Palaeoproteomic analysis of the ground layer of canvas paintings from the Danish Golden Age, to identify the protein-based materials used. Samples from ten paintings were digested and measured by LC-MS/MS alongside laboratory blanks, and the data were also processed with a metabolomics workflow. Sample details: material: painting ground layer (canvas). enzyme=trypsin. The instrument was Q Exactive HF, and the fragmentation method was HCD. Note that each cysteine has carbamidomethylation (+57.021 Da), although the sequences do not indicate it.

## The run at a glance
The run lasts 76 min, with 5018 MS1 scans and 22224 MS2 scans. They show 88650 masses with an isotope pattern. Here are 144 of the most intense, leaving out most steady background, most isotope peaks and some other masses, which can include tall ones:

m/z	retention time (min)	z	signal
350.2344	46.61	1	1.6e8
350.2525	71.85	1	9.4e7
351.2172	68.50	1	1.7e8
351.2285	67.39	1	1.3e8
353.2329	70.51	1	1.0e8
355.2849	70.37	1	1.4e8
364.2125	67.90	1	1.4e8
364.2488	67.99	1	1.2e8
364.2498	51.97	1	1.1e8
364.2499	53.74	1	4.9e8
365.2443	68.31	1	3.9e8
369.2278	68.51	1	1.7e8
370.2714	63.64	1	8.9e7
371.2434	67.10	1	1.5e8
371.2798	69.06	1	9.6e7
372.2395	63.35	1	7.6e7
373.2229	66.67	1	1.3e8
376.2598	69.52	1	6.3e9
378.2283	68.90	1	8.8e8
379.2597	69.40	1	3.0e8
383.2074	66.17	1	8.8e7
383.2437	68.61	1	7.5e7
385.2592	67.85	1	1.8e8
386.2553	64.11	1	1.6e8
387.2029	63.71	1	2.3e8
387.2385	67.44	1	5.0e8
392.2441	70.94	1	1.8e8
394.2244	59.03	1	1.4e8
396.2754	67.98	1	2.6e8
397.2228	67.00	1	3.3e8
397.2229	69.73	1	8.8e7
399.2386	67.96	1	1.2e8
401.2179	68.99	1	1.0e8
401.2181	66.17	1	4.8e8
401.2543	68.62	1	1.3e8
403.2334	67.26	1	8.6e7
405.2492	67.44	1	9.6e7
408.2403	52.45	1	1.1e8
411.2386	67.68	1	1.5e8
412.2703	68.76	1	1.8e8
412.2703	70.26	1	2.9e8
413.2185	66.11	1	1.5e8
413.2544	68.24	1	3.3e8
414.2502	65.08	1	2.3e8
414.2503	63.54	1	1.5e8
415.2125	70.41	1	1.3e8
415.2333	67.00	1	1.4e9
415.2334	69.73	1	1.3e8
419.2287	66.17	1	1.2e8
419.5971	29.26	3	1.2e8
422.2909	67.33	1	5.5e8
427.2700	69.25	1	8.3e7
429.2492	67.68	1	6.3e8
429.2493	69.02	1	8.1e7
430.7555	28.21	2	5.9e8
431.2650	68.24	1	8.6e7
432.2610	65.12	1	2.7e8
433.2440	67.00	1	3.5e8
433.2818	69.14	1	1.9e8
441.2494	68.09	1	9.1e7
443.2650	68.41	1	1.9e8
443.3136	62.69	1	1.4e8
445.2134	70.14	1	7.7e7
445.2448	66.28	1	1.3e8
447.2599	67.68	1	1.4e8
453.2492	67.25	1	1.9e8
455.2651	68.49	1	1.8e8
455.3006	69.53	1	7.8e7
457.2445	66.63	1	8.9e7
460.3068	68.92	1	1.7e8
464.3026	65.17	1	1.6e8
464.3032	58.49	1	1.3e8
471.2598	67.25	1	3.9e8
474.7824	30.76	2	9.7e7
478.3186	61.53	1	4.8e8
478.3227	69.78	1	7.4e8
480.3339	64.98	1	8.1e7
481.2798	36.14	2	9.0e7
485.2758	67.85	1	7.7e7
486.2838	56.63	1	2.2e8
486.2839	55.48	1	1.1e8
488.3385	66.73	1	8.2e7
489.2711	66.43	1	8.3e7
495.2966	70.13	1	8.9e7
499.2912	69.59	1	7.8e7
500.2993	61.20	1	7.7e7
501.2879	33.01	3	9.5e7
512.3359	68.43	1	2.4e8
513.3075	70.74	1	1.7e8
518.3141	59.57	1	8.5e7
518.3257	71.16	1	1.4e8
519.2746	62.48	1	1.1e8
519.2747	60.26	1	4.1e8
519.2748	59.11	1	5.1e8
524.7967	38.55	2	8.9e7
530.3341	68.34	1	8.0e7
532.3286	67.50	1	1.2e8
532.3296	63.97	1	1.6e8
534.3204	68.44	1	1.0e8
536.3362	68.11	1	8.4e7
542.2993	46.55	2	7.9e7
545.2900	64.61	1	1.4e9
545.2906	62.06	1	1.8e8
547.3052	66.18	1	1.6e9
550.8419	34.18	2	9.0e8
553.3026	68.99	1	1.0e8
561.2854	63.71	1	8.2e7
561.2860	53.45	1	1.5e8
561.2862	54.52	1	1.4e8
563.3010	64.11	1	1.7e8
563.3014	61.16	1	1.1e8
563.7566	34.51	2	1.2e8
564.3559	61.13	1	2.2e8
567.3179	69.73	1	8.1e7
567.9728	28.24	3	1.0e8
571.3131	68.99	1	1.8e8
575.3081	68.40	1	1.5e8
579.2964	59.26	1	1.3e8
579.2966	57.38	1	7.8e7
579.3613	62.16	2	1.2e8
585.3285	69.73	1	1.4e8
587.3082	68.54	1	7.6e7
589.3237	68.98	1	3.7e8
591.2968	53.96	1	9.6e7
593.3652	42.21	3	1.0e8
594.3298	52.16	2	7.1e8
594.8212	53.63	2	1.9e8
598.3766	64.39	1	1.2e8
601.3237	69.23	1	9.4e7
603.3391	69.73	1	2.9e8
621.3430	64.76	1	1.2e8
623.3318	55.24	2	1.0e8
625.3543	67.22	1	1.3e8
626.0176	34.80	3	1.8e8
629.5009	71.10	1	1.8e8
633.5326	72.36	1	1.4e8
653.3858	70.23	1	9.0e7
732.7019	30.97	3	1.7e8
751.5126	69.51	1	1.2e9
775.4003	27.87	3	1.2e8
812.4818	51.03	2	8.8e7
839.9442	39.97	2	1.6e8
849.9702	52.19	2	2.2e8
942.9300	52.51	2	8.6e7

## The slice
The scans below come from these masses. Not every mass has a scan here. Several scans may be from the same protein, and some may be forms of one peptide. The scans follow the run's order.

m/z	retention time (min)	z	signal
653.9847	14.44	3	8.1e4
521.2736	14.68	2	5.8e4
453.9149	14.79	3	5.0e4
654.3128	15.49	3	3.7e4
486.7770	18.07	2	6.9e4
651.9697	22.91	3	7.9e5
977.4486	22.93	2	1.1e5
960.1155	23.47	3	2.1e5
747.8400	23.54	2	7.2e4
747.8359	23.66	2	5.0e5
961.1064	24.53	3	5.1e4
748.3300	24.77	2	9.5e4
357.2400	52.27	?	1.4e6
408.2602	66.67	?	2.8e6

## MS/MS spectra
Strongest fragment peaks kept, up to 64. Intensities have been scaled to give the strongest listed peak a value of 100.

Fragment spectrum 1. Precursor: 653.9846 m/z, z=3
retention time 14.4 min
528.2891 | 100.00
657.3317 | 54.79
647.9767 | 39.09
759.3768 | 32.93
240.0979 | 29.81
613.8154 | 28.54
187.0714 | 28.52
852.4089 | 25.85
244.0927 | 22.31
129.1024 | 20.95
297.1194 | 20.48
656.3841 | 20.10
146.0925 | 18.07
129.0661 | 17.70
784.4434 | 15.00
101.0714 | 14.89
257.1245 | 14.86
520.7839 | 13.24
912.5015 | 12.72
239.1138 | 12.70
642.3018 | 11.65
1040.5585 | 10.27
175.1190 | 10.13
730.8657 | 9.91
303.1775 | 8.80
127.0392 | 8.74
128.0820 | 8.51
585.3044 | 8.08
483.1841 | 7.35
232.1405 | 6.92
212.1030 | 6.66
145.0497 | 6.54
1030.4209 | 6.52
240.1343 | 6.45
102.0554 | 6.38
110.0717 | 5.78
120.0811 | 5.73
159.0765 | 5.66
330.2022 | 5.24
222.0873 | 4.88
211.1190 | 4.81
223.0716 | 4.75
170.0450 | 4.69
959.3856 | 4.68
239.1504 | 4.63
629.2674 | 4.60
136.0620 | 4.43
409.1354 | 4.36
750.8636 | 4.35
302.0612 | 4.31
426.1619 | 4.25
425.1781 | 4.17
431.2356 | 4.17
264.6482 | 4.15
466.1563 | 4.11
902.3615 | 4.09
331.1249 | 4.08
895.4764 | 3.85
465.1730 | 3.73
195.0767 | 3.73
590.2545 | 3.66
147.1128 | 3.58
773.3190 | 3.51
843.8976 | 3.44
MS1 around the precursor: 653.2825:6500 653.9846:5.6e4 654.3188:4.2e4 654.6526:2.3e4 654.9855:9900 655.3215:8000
Assignments: y1 175.12 | y2 232.14 | y3 303.18 | y4 431.24 | y5 528.29 | y5++ 264.65 | y6 656.38 | y7 784.44 | y8 912.50 | y10 1040.56 | y10++ 520.78 | y11++ 585.30 | y12++ 613.82 | y13++ 657.33 | y14++ 730.87 | y15++ 759.38 | y17++ 852.41 | b2 257.12 | y8-NH3 895.48 | y15-NH3++ 750.86 | y17-NH3++ 843.90 | b2-H2O 239.11 | b2-NH3 240.10 | b3-NH3 297.12 | b4-H2O 425.18 | b4-NH3 426.16 | b5-NH3 483.18 | b6-H2O 629.27 | b8-H2O 773.32 | b9-H2O 902.36 | b10-H2O 959.39 | b11-H2O 1030.42 | a1 101.07 | p-H2O+++ 647.98 | internal GA 129.07 | internal GE-CO 159.08 | internal GE 187.07 | internal GEG 244.09 | internal SGEG 331.12 | imm(E) 102.06 | imm(F) 120.08
Best match: QQGEGFSGEGAQQKPQAGR
Assignment confidence: 0.99
Next best: none

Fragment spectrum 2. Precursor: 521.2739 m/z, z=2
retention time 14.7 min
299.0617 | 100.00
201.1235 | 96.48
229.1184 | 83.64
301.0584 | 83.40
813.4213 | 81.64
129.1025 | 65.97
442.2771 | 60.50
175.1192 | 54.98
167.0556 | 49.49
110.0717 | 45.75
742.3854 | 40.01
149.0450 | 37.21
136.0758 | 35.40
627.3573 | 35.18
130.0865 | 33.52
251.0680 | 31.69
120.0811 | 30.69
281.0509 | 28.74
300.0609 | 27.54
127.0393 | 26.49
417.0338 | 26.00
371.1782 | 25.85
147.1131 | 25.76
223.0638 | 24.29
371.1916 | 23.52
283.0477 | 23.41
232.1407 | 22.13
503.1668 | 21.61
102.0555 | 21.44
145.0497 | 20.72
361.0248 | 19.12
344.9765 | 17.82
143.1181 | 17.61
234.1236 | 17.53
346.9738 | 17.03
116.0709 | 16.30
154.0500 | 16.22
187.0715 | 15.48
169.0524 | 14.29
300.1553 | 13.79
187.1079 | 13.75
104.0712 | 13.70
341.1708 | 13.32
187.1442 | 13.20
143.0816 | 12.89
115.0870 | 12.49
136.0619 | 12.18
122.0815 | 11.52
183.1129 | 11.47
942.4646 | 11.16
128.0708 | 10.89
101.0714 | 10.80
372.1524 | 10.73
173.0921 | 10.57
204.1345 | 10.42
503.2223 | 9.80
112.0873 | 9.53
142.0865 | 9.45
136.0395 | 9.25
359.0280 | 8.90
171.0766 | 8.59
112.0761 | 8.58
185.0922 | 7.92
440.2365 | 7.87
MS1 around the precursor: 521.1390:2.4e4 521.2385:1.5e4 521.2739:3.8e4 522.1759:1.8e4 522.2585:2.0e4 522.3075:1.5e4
Assignments: y1 175.12 | y2 232.14 | y4 442.28 | y6 627.36 | y7 742.39 | y8 813.42 | y9 942.46 | b2 229.12 | b3 300.16 | a2 201.12 | internal ADGQ 372.15 | imm(Q) 101.07 | imm(E) 102.06 | imm(R-NH3) 112.09
Best match: VEADGQPIGR
Assignment confidence: 0.99
Next best: none

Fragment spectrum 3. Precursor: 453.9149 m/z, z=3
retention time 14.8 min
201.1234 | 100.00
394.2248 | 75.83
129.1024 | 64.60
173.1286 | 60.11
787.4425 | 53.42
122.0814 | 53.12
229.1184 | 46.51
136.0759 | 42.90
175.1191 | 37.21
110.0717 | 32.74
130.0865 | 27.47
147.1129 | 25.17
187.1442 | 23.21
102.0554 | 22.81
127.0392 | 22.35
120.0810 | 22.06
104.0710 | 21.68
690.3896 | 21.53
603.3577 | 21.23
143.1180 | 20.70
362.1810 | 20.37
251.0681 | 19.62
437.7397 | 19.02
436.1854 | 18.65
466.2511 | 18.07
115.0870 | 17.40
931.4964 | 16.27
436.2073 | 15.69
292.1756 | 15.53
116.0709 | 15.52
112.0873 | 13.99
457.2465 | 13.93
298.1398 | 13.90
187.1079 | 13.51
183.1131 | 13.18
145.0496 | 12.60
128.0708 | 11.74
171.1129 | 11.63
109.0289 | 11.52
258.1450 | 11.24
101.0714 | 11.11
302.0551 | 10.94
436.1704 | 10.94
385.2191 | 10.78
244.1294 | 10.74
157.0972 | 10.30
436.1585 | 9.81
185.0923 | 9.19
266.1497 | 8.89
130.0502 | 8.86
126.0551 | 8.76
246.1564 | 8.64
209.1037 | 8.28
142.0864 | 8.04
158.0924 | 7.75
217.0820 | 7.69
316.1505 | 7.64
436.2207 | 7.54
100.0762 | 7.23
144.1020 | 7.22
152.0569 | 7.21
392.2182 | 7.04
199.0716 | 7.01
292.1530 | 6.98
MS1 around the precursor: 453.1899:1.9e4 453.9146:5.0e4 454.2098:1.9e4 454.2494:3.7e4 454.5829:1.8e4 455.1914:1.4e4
Assignments: y1 175.12 | y2 246.16 | y6 603.36 | y7 690.39 | y8 787.44 | y8++ 394.22 | y9++ 437.74 | y10 931.50 | y10++ 466.25 | b2 229.12 | b3 316.15 | y1-NH3 158.09 | y8-H2O++ 385.22 | y10-H2O++ 457.25 | b3-H2O 298.14 | a2 201.12 | internal SLG 258.15 | imm(E) 102.06 | imm(R-NH3) 112.09
Best match: VESLGSPSGATKAR
Assignment confidence: 0.99
Next best: none

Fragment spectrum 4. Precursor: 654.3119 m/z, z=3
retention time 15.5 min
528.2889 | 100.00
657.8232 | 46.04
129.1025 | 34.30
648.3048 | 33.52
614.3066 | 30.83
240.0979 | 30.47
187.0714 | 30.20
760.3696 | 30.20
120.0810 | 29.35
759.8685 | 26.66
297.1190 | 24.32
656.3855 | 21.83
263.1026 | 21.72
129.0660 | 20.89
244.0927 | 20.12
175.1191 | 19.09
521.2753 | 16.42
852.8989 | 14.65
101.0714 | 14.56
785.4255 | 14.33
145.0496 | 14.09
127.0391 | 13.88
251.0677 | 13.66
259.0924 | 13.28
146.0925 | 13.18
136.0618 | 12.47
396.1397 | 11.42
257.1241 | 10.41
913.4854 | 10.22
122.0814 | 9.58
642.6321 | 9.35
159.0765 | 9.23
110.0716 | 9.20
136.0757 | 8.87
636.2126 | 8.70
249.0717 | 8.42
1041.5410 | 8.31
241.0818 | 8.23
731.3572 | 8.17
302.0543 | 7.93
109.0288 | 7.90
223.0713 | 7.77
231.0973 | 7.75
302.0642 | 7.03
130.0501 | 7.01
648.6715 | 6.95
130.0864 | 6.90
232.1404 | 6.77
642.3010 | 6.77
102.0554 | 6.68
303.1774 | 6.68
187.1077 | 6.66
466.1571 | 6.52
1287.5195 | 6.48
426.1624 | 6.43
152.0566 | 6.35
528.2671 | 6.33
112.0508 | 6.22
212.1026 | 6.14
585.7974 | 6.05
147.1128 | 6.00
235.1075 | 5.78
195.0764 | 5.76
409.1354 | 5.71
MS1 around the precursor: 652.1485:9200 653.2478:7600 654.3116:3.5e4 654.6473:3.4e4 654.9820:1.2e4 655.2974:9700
Compared with scan 1, this peptide measures about 0.98 Da heavier. Shared peaks include that scan's b2, y1, y2, y3, y5 and y6. Moved by the same mass, divided by the ion's charge: scan 1's y7 to 785.43, y8 to 913.49, y10 to 1041.54, y10++ to 521.28, y11++ to 585.80.
Assignments: y1 175.12 | y2 232.14 | y3 303.18 | y5 528.29 | y6 656.39 | y7 785.43 | y8 913.49 | y10 1041.54 | y10++ 521.28 | y11++ 585.80 | y12++ 614.31 | y13++ 657.82 | y14++ 731.36 | y15++ 759.87 | y17++ 852.90 | b2 257.12 | b2-NH3 240.10 | b3-NH3 297.12 | b4-NH3 426.16 | b13-H2O 1287.52 | a1 101.07 | p-H2O+++ 648.30 | internal GA 129.07 | internal GE-CO 159.08 | internal GE 187.07 | internal FS 235.11 | internal GEG 244.09 | imm(E) 102.06 | imm(F) 120.08 | y15++ isotope 760.37
Best match: QQGEGFSGEGAQQ[+0.9840]KPQAGR
Assignment confidence: 0.95
Next best: none

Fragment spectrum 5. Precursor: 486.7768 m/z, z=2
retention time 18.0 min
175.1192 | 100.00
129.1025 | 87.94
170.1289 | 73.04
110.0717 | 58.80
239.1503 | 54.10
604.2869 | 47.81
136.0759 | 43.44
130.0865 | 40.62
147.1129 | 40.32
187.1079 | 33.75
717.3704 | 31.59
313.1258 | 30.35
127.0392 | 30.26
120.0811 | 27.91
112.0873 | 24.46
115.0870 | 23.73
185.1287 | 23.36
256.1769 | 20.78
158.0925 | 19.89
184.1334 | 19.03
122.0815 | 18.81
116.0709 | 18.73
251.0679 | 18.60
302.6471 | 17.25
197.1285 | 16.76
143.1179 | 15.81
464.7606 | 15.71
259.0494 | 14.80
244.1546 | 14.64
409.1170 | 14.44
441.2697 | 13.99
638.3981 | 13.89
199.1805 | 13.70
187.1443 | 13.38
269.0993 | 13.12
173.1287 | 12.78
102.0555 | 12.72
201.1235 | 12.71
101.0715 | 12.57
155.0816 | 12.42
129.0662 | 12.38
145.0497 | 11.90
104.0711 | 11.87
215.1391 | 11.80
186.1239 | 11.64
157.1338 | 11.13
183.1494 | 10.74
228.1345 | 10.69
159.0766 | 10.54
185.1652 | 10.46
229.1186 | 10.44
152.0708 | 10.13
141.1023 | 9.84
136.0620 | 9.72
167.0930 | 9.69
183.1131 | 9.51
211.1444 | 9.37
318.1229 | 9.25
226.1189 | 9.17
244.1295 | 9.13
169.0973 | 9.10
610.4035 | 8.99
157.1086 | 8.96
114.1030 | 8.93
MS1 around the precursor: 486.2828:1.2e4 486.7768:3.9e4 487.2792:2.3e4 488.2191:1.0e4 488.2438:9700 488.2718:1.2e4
Assignments: y1 175.12 | y5 604.29 | y5++ 302.65 | y6 717.37 | b2 256.18 | b6 638.40 | y1-H2O 157.11 | y1-NH3 158.09 | y2-NH3 318.12 | b2-NH3 239.15 | a6 610.40 | imm(R-NH3) 112.09
Best match: VRLPTACR
Assignment confidence: 0.95
Next best: none

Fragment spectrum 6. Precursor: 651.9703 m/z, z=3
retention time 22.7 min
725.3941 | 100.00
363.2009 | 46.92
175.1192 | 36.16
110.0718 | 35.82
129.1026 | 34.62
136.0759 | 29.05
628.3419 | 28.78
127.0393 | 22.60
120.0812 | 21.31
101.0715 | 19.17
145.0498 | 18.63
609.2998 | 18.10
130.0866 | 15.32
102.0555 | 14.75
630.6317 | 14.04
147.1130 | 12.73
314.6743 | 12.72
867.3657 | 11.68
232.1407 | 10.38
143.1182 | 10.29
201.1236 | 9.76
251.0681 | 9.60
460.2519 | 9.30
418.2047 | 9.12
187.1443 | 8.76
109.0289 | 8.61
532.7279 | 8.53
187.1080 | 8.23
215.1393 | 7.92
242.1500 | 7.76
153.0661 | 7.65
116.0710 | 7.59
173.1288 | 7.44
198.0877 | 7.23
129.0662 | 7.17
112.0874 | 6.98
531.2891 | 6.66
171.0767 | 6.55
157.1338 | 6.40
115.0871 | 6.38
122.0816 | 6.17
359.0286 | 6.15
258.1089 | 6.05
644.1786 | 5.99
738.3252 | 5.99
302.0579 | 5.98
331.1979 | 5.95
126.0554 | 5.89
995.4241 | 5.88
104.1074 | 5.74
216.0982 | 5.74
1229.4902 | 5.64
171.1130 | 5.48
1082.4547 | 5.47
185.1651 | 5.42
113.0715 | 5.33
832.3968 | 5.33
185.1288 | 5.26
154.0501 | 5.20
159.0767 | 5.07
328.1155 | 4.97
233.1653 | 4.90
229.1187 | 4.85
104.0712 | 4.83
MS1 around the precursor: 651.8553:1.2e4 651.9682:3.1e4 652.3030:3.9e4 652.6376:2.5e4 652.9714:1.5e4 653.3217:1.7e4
Assignments: y1 175.12 | y2 232.14 | y4 418.20 | y5 531.29 | y6 628.34 | y6++ 314.67 | y7 725.39 | y7++ 363.20 | b6 738.33 | b7 867.37 | b8 995.42 | b9 1082.45 | b10 1229.49 | b9-H2O++ 532.73 | p-CH4SO+++ 630.63 | internal LG-CO 143.12 | internal LG 171.11 | internal QS-H2O 198.09 | internal QS 216.10 | internal EQ 258.11 | imm(Q) 101.07 | imm(E) 102.06 | imm(R-NH3) 112.09 | imm(Y) 136.08
Best match: GM[+15.9949]VRDYEQSM[+15.9949]PPLGEGR
Assignment confidence: 0.99
Next best: none

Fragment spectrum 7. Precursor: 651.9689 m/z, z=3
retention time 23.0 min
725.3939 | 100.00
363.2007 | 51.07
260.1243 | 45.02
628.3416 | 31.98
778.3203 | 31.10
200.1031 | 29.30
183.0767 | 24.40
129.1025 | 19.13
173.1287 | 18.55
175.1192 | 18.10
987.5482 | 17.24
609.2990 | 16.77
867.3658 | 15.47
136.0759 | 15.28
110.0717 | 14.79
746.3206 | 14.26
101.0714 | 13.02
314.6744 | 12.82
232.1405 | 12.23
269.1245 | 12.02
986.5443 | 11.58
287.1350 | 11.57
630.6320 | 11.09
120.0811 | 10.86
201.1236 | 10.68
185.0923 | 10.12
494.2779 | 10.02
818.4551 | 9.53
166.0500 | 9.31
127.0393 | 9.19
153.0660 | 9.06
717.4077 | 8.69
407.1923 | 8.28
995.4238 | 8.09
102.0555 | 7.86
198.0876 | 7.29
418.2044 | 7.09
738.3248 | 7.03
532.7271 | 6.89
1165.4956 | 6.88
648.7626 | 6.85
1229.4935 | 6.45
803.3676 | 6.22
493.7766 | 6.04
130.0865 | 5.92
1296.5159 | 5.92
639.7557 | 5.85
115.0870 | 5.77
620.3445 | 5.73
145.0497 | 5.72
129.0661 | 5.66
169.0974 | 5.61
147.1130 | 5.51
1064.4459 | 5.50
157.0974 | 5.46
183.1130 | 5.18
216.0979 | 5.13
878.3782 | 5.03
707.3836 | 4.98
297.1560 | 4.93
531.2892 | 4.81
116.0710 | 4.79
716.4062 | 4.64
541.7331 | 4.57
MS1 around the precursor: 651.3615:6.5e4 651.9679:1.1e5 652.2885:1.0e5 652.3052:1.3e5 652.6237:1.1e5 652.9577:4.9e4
Same precursor as scan 6 and at about the same time. Shared peaks include scan 6's y1, y2, y4, y5, y6, y6++, y7 and y7++.
Assignments: y1 175.12 | y2 232.14 | y4 418.20 | y5 531.29 | y6 628.34 | y6++ 314.67 | y7 725.39 | y7++ 363.20 | b6 738.32 | b7 867.37 | b8 995.42 | b9++ 541.73 | b10 1229.49 | y7-H2O 707.38 | b7-CH4SO 803.37 | b9-H2O 1064.45 | b9-H2O++ 532.73 | b10-CH4SO 1165.50 | p-CH4SO+++ 630.63 | imm(Q) 101.07 | imm(E) 102.06 | imm(Y) 136.08
Best match: GM[+15.9949]VRDYEQSM[+15.9949]PPLGEGR
Assignment confidence: 0.99
Next best: none

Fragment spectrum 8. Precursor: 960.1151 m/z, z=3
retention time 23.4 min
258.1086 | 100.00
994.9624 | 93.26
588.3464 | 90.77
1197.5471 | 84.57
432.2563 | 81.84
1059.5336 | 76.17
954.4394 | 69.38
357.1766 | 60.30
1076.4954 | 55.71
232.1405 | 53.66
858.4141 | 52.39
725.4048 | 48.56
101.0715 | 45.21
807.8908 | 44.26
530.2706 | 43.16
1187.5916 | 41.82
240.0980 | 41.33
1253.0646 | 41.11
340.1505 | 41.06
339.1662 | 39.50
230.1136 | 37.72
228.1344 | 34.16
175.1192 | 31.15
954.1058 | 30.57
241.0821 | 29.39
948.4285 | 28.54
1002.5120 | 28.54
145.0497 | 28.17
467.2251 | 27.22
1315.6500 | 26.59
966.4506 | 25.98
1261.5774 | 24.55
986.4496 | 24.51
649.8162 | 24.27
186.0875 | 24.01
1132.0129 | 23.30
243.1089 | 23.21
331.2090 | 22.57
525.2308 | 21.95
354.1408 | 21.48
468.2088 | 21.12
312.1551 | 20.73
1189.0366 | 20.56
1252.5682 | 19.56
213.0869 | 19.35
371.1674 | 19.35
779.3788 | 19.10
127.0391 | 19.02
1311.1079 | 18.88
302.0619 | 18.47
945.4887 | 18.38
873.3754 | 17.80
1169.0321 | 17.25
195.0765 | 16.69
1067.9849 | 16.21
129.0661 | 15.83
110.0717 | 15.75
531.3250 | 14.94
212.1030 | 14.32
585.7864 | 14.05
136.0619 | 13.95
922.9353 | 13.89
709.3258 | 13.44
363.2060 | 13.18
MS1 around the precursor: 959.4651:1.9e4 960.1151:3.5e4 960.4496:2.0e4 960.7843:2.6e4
Assignments: y1 175.12 | y2 232.14 | y3 331.21 | y4 432.26 | y5 531.33 | y6 588.35 | y7 725.40 | y7++ 363.21 | y9 945.49 | y10 1002.51 | y11 1059.53 | y11++ 530.27 | y12 1187.59 | y13 1315.65 | y16++ 779.38 | y17++ 807.89 | y18++ 858.41 | y19++ 922.94 | y20++ 966.45 | y21++ 994.96 | y22++ 1076.50 | y24++ 1169.03 | y25++ 1197.55 | y26++ 1261.58 | y27++ 1311.11 | b2 258.11 | b3 357.18 | y12-NH3++ 585.79 | y13-NH3++ 649.82 | y21-NH3++ 986.45 | y22-NH3++ 1067.98 | y23-NH3++ 1132.01 | y25-NH3++ 1189.04 | y26-H2O++ 1252.57 | y26-NH3++ 1253.06 | b2-H2O 240.10 | b2-NH3 241.08 | b3-H2O 339.17 | b3-NH3 340.15 | b4-H2O 467.23 | b4-NH3 468.21 | b5-NH3 525.23 | b7-H2O 709.33 | b8-NH3 873.38 | a1 101.07 | a2 230.11 | p-H2O+++ 954.11 | p-NH3+++ 954.44 | internal QG 186.09 | internal VQ 228.13 | internal QGG 243.11 | internal QGGQ 371.17 | imm(H) 110.07
Best match: QEVQGGQYGSETGGGQQQGGGYHGVTVGR
Assignment confidence: 0.99
Next best: none

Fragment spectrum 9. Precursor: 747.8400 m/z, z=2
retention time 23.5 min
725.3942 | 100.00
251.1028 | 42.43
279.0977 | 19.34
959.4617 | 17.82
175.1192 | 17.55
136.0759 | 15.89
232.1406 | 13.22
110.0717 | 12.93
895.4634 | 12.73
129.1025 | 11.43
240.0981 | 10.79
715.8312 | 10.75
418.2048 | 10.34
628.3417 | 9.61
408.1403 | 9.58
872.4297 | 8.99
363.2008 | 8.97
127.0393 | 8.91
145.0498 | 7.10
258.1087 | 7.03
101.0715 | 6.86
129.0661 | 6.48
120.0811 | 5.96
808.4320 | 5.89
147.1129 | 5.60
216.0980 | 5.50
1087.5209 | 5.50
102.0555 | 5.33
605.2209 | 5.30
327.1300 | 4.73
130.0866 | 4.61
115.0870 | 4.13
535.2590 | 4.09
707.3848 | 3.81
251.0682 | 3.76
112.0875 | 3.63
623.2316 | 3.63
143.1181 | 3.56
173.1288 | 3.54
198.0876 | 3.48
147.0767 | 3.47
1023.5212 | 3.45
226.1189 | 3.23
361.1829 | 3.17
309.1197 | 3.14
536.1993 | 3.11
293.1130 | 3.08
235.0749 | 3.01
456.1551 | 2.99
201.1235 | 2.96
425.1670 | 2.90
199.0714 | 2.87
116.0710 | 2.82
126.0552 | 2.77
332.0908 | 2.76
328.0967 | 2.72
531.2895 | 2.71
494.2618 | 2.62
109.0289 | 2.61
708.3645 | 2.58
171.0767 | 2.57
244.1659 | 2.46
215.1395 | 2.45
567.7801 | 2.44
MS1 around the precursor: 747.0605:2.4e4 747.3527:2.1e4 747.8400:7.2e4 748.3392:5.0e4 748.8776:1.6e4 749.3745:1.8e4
Relative to scan 7, the neutral mass is about 459.22 Da lighter. The peaks in common include scan 7's y1, y2, y4, y5, y6, y7 and y7++. Shifted by that mass: that scan's b6 to 279.10 (b2 here), b7 to 408.14 (b3 here), b8 to 536.20 (b4 here).
Assignments: y1 175.12 | y2 232.14 | y3 361.18 | y4 418.20 | y5 531.29 | y6 628.34 | y7 725.39 | y7++ 363.20 | y8 872.43 | y9 959.46 | y10 1087.52 | b2 279.10 | b3 408.14 | b4 536.20 | b5 623.23 | y7-H2O 707.38 | y7-NH3 708.36 | y8-CH4SO 808.43 | y9-CH4SO 895.46 | y10-CH4SO 1023.52 | y10-H2O++ 535.26 | b5-H2O 605.22 | a2 251.10 | p-CH4SO++ 715.83 | internal QS-H2O 198.09 | internal QS 216.10 | internal SM[+15.9949] 235.07 | internal EQ-H2O 240.10 | internal EQ 258.11 | internal YE 293.11 | internal PPLGE 494.26 | imm(Q) 101.07 | imm(E) 102.06 | imm(R-NH3) 112.09 | imm(Y) 136.08
Best match: DYEQSM[+15.9949]PPLGEGR
Assignment confidence: 0.90
Next best: none

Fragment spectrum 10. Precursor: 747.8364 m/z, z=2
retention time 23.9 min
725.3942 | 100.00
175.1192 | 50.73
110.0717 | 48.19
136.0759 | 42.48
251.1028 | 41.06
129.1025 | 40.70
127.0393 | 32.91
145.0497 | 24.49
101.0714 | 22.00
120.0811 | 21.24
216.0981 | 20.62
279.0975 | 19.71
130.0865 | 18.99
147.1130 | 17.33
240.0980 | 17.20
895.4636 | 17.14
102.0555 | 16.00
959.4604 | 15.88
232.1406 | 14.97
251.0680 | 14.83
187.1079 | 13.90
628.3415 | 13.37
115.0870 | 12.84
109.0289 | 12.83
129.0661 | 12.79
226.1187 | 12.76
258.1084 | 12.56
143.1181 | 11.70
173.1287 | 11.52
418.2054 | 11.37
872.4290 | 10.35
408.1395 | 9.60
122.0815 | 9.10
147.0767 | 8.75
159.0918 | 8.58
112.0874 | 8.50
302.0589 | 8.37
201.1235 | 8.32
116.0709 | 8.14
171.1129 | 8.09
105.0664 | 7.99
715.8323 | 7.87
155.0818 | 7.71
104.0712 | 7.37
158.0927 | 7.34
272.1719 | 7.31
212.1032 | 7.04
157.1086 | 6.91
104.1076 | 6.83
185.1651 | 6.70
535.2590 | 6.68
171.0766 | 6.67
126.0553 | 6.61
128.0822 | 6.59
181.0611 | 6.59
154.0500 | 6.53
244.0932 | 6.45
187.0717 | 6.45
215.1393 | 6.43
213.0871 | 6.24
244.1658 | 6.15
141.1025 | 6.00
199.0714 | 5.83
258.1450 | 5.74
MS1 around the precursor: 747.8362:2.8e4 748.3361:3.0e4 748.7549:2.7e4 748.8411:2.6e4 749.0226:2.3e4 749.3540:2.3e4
The same precursor as scan 9 and at about the same time. Shared peaks include that scan's b3, y1, y2, y4, y6, y7, y8 and y9.
Assignments: y1 175.12 | y2 232.14 | y4 418.21 | y6 628.34 | y7 725.39 | y8 872.43 | y9 959.46 | b2 279.10 | b3 408.14 | y1-H2O 157.11 | y1-NH3 158.09 | y9-CH4SO 895.46 | y10-H2O++ 535.26 | a2 251.10 | p-CH4SO++ 715.83 | internal GEG 244.09 | imm(Q) 101.07 | imm(E) 102.06 | imm(R-NH3) 112.09 | imm(Y) 136.08
Best match: DYEQSM[+15.9949]PPLGEGR
Assignment confidence: 0.99
Next best: none

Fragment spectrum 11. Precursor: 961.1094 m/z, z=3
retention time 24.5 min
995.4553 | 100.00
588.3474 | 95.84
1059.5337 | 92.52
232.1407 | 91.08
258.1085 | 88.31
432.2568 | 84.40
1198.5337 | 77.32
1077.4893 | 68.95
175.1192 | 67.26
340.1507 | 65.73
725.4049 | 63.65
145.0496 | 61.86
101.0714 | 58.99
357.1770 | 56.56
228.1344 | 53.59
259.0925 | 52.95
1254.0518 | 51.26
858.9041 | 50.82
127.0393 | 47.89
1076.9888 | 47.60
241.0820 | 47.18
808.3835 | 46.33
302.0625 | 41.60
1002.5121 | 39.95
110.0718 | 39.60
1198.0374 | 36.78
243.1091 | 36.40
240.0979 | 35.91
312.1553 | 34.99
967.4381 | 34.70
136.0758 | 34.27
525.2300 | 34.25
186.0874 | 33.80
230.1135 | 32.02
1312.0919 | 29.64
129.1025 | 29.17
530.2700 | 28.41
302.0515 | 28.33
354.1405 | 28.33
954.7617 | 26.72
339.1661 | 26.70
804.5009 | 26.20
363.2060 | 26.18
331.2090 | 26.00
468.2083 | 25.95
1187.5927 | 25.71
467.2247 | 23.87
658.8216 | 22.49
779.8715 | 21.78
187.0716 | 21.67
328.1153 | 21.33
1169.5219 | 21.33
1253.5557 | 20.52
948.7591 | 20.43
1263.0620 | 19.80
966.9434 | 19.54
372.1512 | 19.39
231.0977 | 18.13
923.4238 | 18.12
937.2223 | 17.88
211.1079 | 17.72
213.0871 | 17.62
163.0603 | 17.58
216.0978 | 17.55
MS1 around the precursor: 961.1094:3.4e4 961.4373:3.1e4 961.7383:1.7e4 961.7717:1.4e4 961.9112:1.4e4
Assignments: y1 175.12 | y2 232.14 | y3 331.21 | y4 432.26 | y6 588.35 | y7 725.40 | y7++ 363.21 | y10 1002.51 | y11 1059.53 | y11++ 530.27 | y12 1187.59 | y13++ 658.82 | y16++ 779.87 | y17++ 808.38 | y18++ 858.90 | y19++ 923.42 | y20++ 966.94 | y21++ 995.46 | y22++ 1076.99 | y24++ 1169.52 | y25++ 1198.04 | b2 258.11 | b3 357.18 | y26-NH3++ 1253.56 | b2-H2O 240.10 | b2-NH3 241.08 | b3-H2O 339.17 | b3-NH3 340.15 | b4-H2O 467.22 | b4-NH3 468.21 | b5-NH3 525.23 | a1 101.07 | a2 230.11 | p-NH3+++ 954.76 | internal QG 186.09 | internal ET-H2O 213.09 | internal TGG 216.10 | internal VQ 228.13 | internal ET 231.10 | internal QGG 243.11 | internal GGQQ[+0.9840] 372.15 | imm(H) 110.07 | imm(Y) 136.08 | y20++ isotope 967.44 | y22++ isotope 1077.49 | y25++ isotope 1198.53 | y26-NH3++ isotope 1254.05
Best match: QEVQGGQYGSETGGGQQ[+0.9840]QGGGYHGVTVGR via the M+2 peak
Assignment confidence: 0.75
Next best: QEVQGGQYGSETGGGQ[+0.9840]QQGGGYHGVTVGR via the M+2 peak, 0.10

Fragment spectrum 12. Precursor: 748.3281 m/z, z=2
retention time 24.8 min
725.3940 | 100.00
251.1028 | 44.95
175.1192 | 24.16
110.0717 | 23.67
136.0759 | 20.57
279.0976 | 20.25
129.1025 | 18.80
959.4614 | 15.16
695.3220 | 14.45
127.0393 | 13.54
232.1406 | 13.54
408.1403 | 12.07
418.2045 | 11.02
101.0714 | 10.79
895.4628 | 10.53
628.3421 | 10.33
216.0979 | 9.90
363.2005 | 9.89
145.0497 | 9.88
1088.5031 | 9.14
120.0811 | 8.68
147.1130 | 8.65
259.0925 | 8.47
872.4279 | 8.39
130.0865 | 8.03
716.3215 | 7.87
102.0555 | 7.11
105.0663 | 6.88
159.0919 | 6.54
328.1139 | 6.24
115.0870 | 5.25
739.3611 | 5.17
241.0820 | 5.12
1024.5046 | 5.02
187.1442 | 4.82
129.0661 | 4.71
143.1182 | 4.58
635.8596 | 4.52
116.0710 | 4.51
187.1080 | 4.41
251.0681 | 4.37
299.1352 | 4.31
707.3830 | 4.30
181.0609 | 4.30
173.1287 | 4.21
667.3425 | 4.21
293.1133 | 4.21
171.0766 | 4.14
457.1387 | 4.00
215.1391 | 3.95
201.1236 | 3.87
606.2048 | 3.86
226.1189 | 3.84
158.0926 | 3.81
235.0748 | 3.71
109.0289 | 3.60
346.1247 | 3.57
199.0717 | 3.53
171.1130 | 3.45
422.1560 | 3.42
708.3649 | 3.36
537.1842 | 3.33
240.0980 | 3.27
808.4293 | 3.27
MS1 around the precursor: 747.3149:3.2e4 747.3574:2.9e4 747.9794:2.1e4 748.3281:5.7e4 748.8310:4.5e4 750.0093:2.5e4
Against scan 9, this peptide measures about 0.98 Da heavier. Shared peaks include that scan's y1, y2, y4, y6, y7, y7++, y8 and y9. Shifted by that mass: that scan's b4 to 537.18, y10 to 1088.50.
Assignments: y1 175.12 | y2 232.14 | y4 418.20 | y6 628.34 | y7 725.39 | y7++ 363.20 | y8 872.43 | y9 959.46 | y10 1088.50 | b2 279.10 | b3 408.14 | b4 537.18 | y1-NH3 158.09 | y7-H2O 707.38 | y7-NH3 708.36 | y8-CH4SO 808.43 | y9-CH4SO 895.46 | y10-CH4SO 1024.50 | b5-H2O 606.20 | a2 251.10 | p-CH4SO++ 716.32 | internal LG-CO 143.12 | internal LG 171.11 | internal SM[+15.9949] 235.07 | internal EQ[+0.9840]-H2O 241.08 | internal EQ[+0.9840] 259.09 | internal YE 293.11 | internal EQ[+0.9840]S-H2O 328.11 | internal EQ[+0.9840]S 346.12 | internal YEQ[+0.9840] 422.16 | imm(E) 102.06 | imm(Y) 136.08
Best match: DYEQ[+0.9840]SM[+15.9949]PPLGEGR
Assignment confidence: 0.99
Next best: none

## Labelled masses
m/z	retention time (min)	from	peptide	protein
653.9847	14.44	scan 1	QQGEGFSGEGAQQKPQAGR	Bifunctional inhibitor/plant lipid transfer protein/seed storage helical domain-containing protein (A0A3B5ZZS1)
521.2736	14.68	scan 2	VEADGQPIGR	CPR1
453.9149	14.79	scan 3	VESLGSPSGATKAR	CPR1
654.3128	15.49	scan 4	QQGEGFSGEGAQQ[+0.9840]KPQAGR	Bifunctional inhibitor/plant lipid transfer protein/seed storage helical domain-containing protein (A0A3B5ZZS1)
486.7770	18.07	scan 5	VRLPTACR	Bifunctional inhibitor/plant lipid transfer protein/seed storage helical domain-containing protein (A0A3B5ZZS1)
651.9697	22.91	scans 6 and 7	GM[+15.9949]VRDYEQSM[+15.9949]PPLGEGR	Bifunctional inhibitor/plant lipid transfer protein/seed storage helical domain-containing protein (A0A3B5ZZS1)
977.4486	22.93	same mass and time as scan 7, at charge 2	GM[+15.9949]VRDYEQSM[+15.9949]PPLGEGR	Bifunctional inhibitor/plant lipid transfer protein/seed storage helical domain-containing protein (A0A3B5ZZS1)
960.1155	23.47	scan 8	QEVQGGQYGSETGGGQQQGGGYHGVTVGR	Bifunctional inhibitor/plant lipid transfer protein/seed storage helical domain-containing protein (A0A3B5ZZS1)
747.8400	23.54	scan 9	DYEQSM[+15.9949]PPLGEGR	Bifunctional inhibitor/plant lipid transfer protein/seed storage helical domain-containing protein (A0A3B5ZZS1)
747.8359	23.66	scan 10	DYEQSM[+15.9949]PPLGEGR	Bifunctional inhibitor/plant lipid transfer protein/seed storage helical domain-containing protein (A0A3B5ZZS1)
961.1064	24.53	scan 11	QEVQGGQYGSETGGGQQ[+0.9840]QGGGYHGVTVGR via the M+2 peak (uncertain)	Bifunctional inhibitor/plant lipid transfer protein/seed storage helical domain-containing protein (A0A3B5ZZS1)
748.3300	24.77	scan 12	DYEQ[+0.9840]SM[+15.9949]PPLGEGR	Bifunctional inhibitor/plant lipid transfer protein/seed storage helical domain-containing protein (A0A3B5ZZS1)
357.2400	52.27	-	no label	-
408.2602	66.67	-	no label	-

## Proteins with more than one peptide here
- Scans 1, 4, 5, 6, 7, 8, 9, 10, 11 and 12: 5 peptides of Bifunctional inhibitor/plant lipid transfer protein/seed storage helical domain-containing protein (CFC21_012926, A0A3B5ZZS1, Triticum aestivum). These scans cover residues 95-111, 135-163, 180-198 and 204-211 of its 226 residues.
- Scans 2 and 3: 2 peptides of Peptidyl-prolyl cis-trans isomerase (CPR1, P14832, Saccharomyces cerevisiae). These scans cover residues 8-17 and 140-153 of its 162 residues.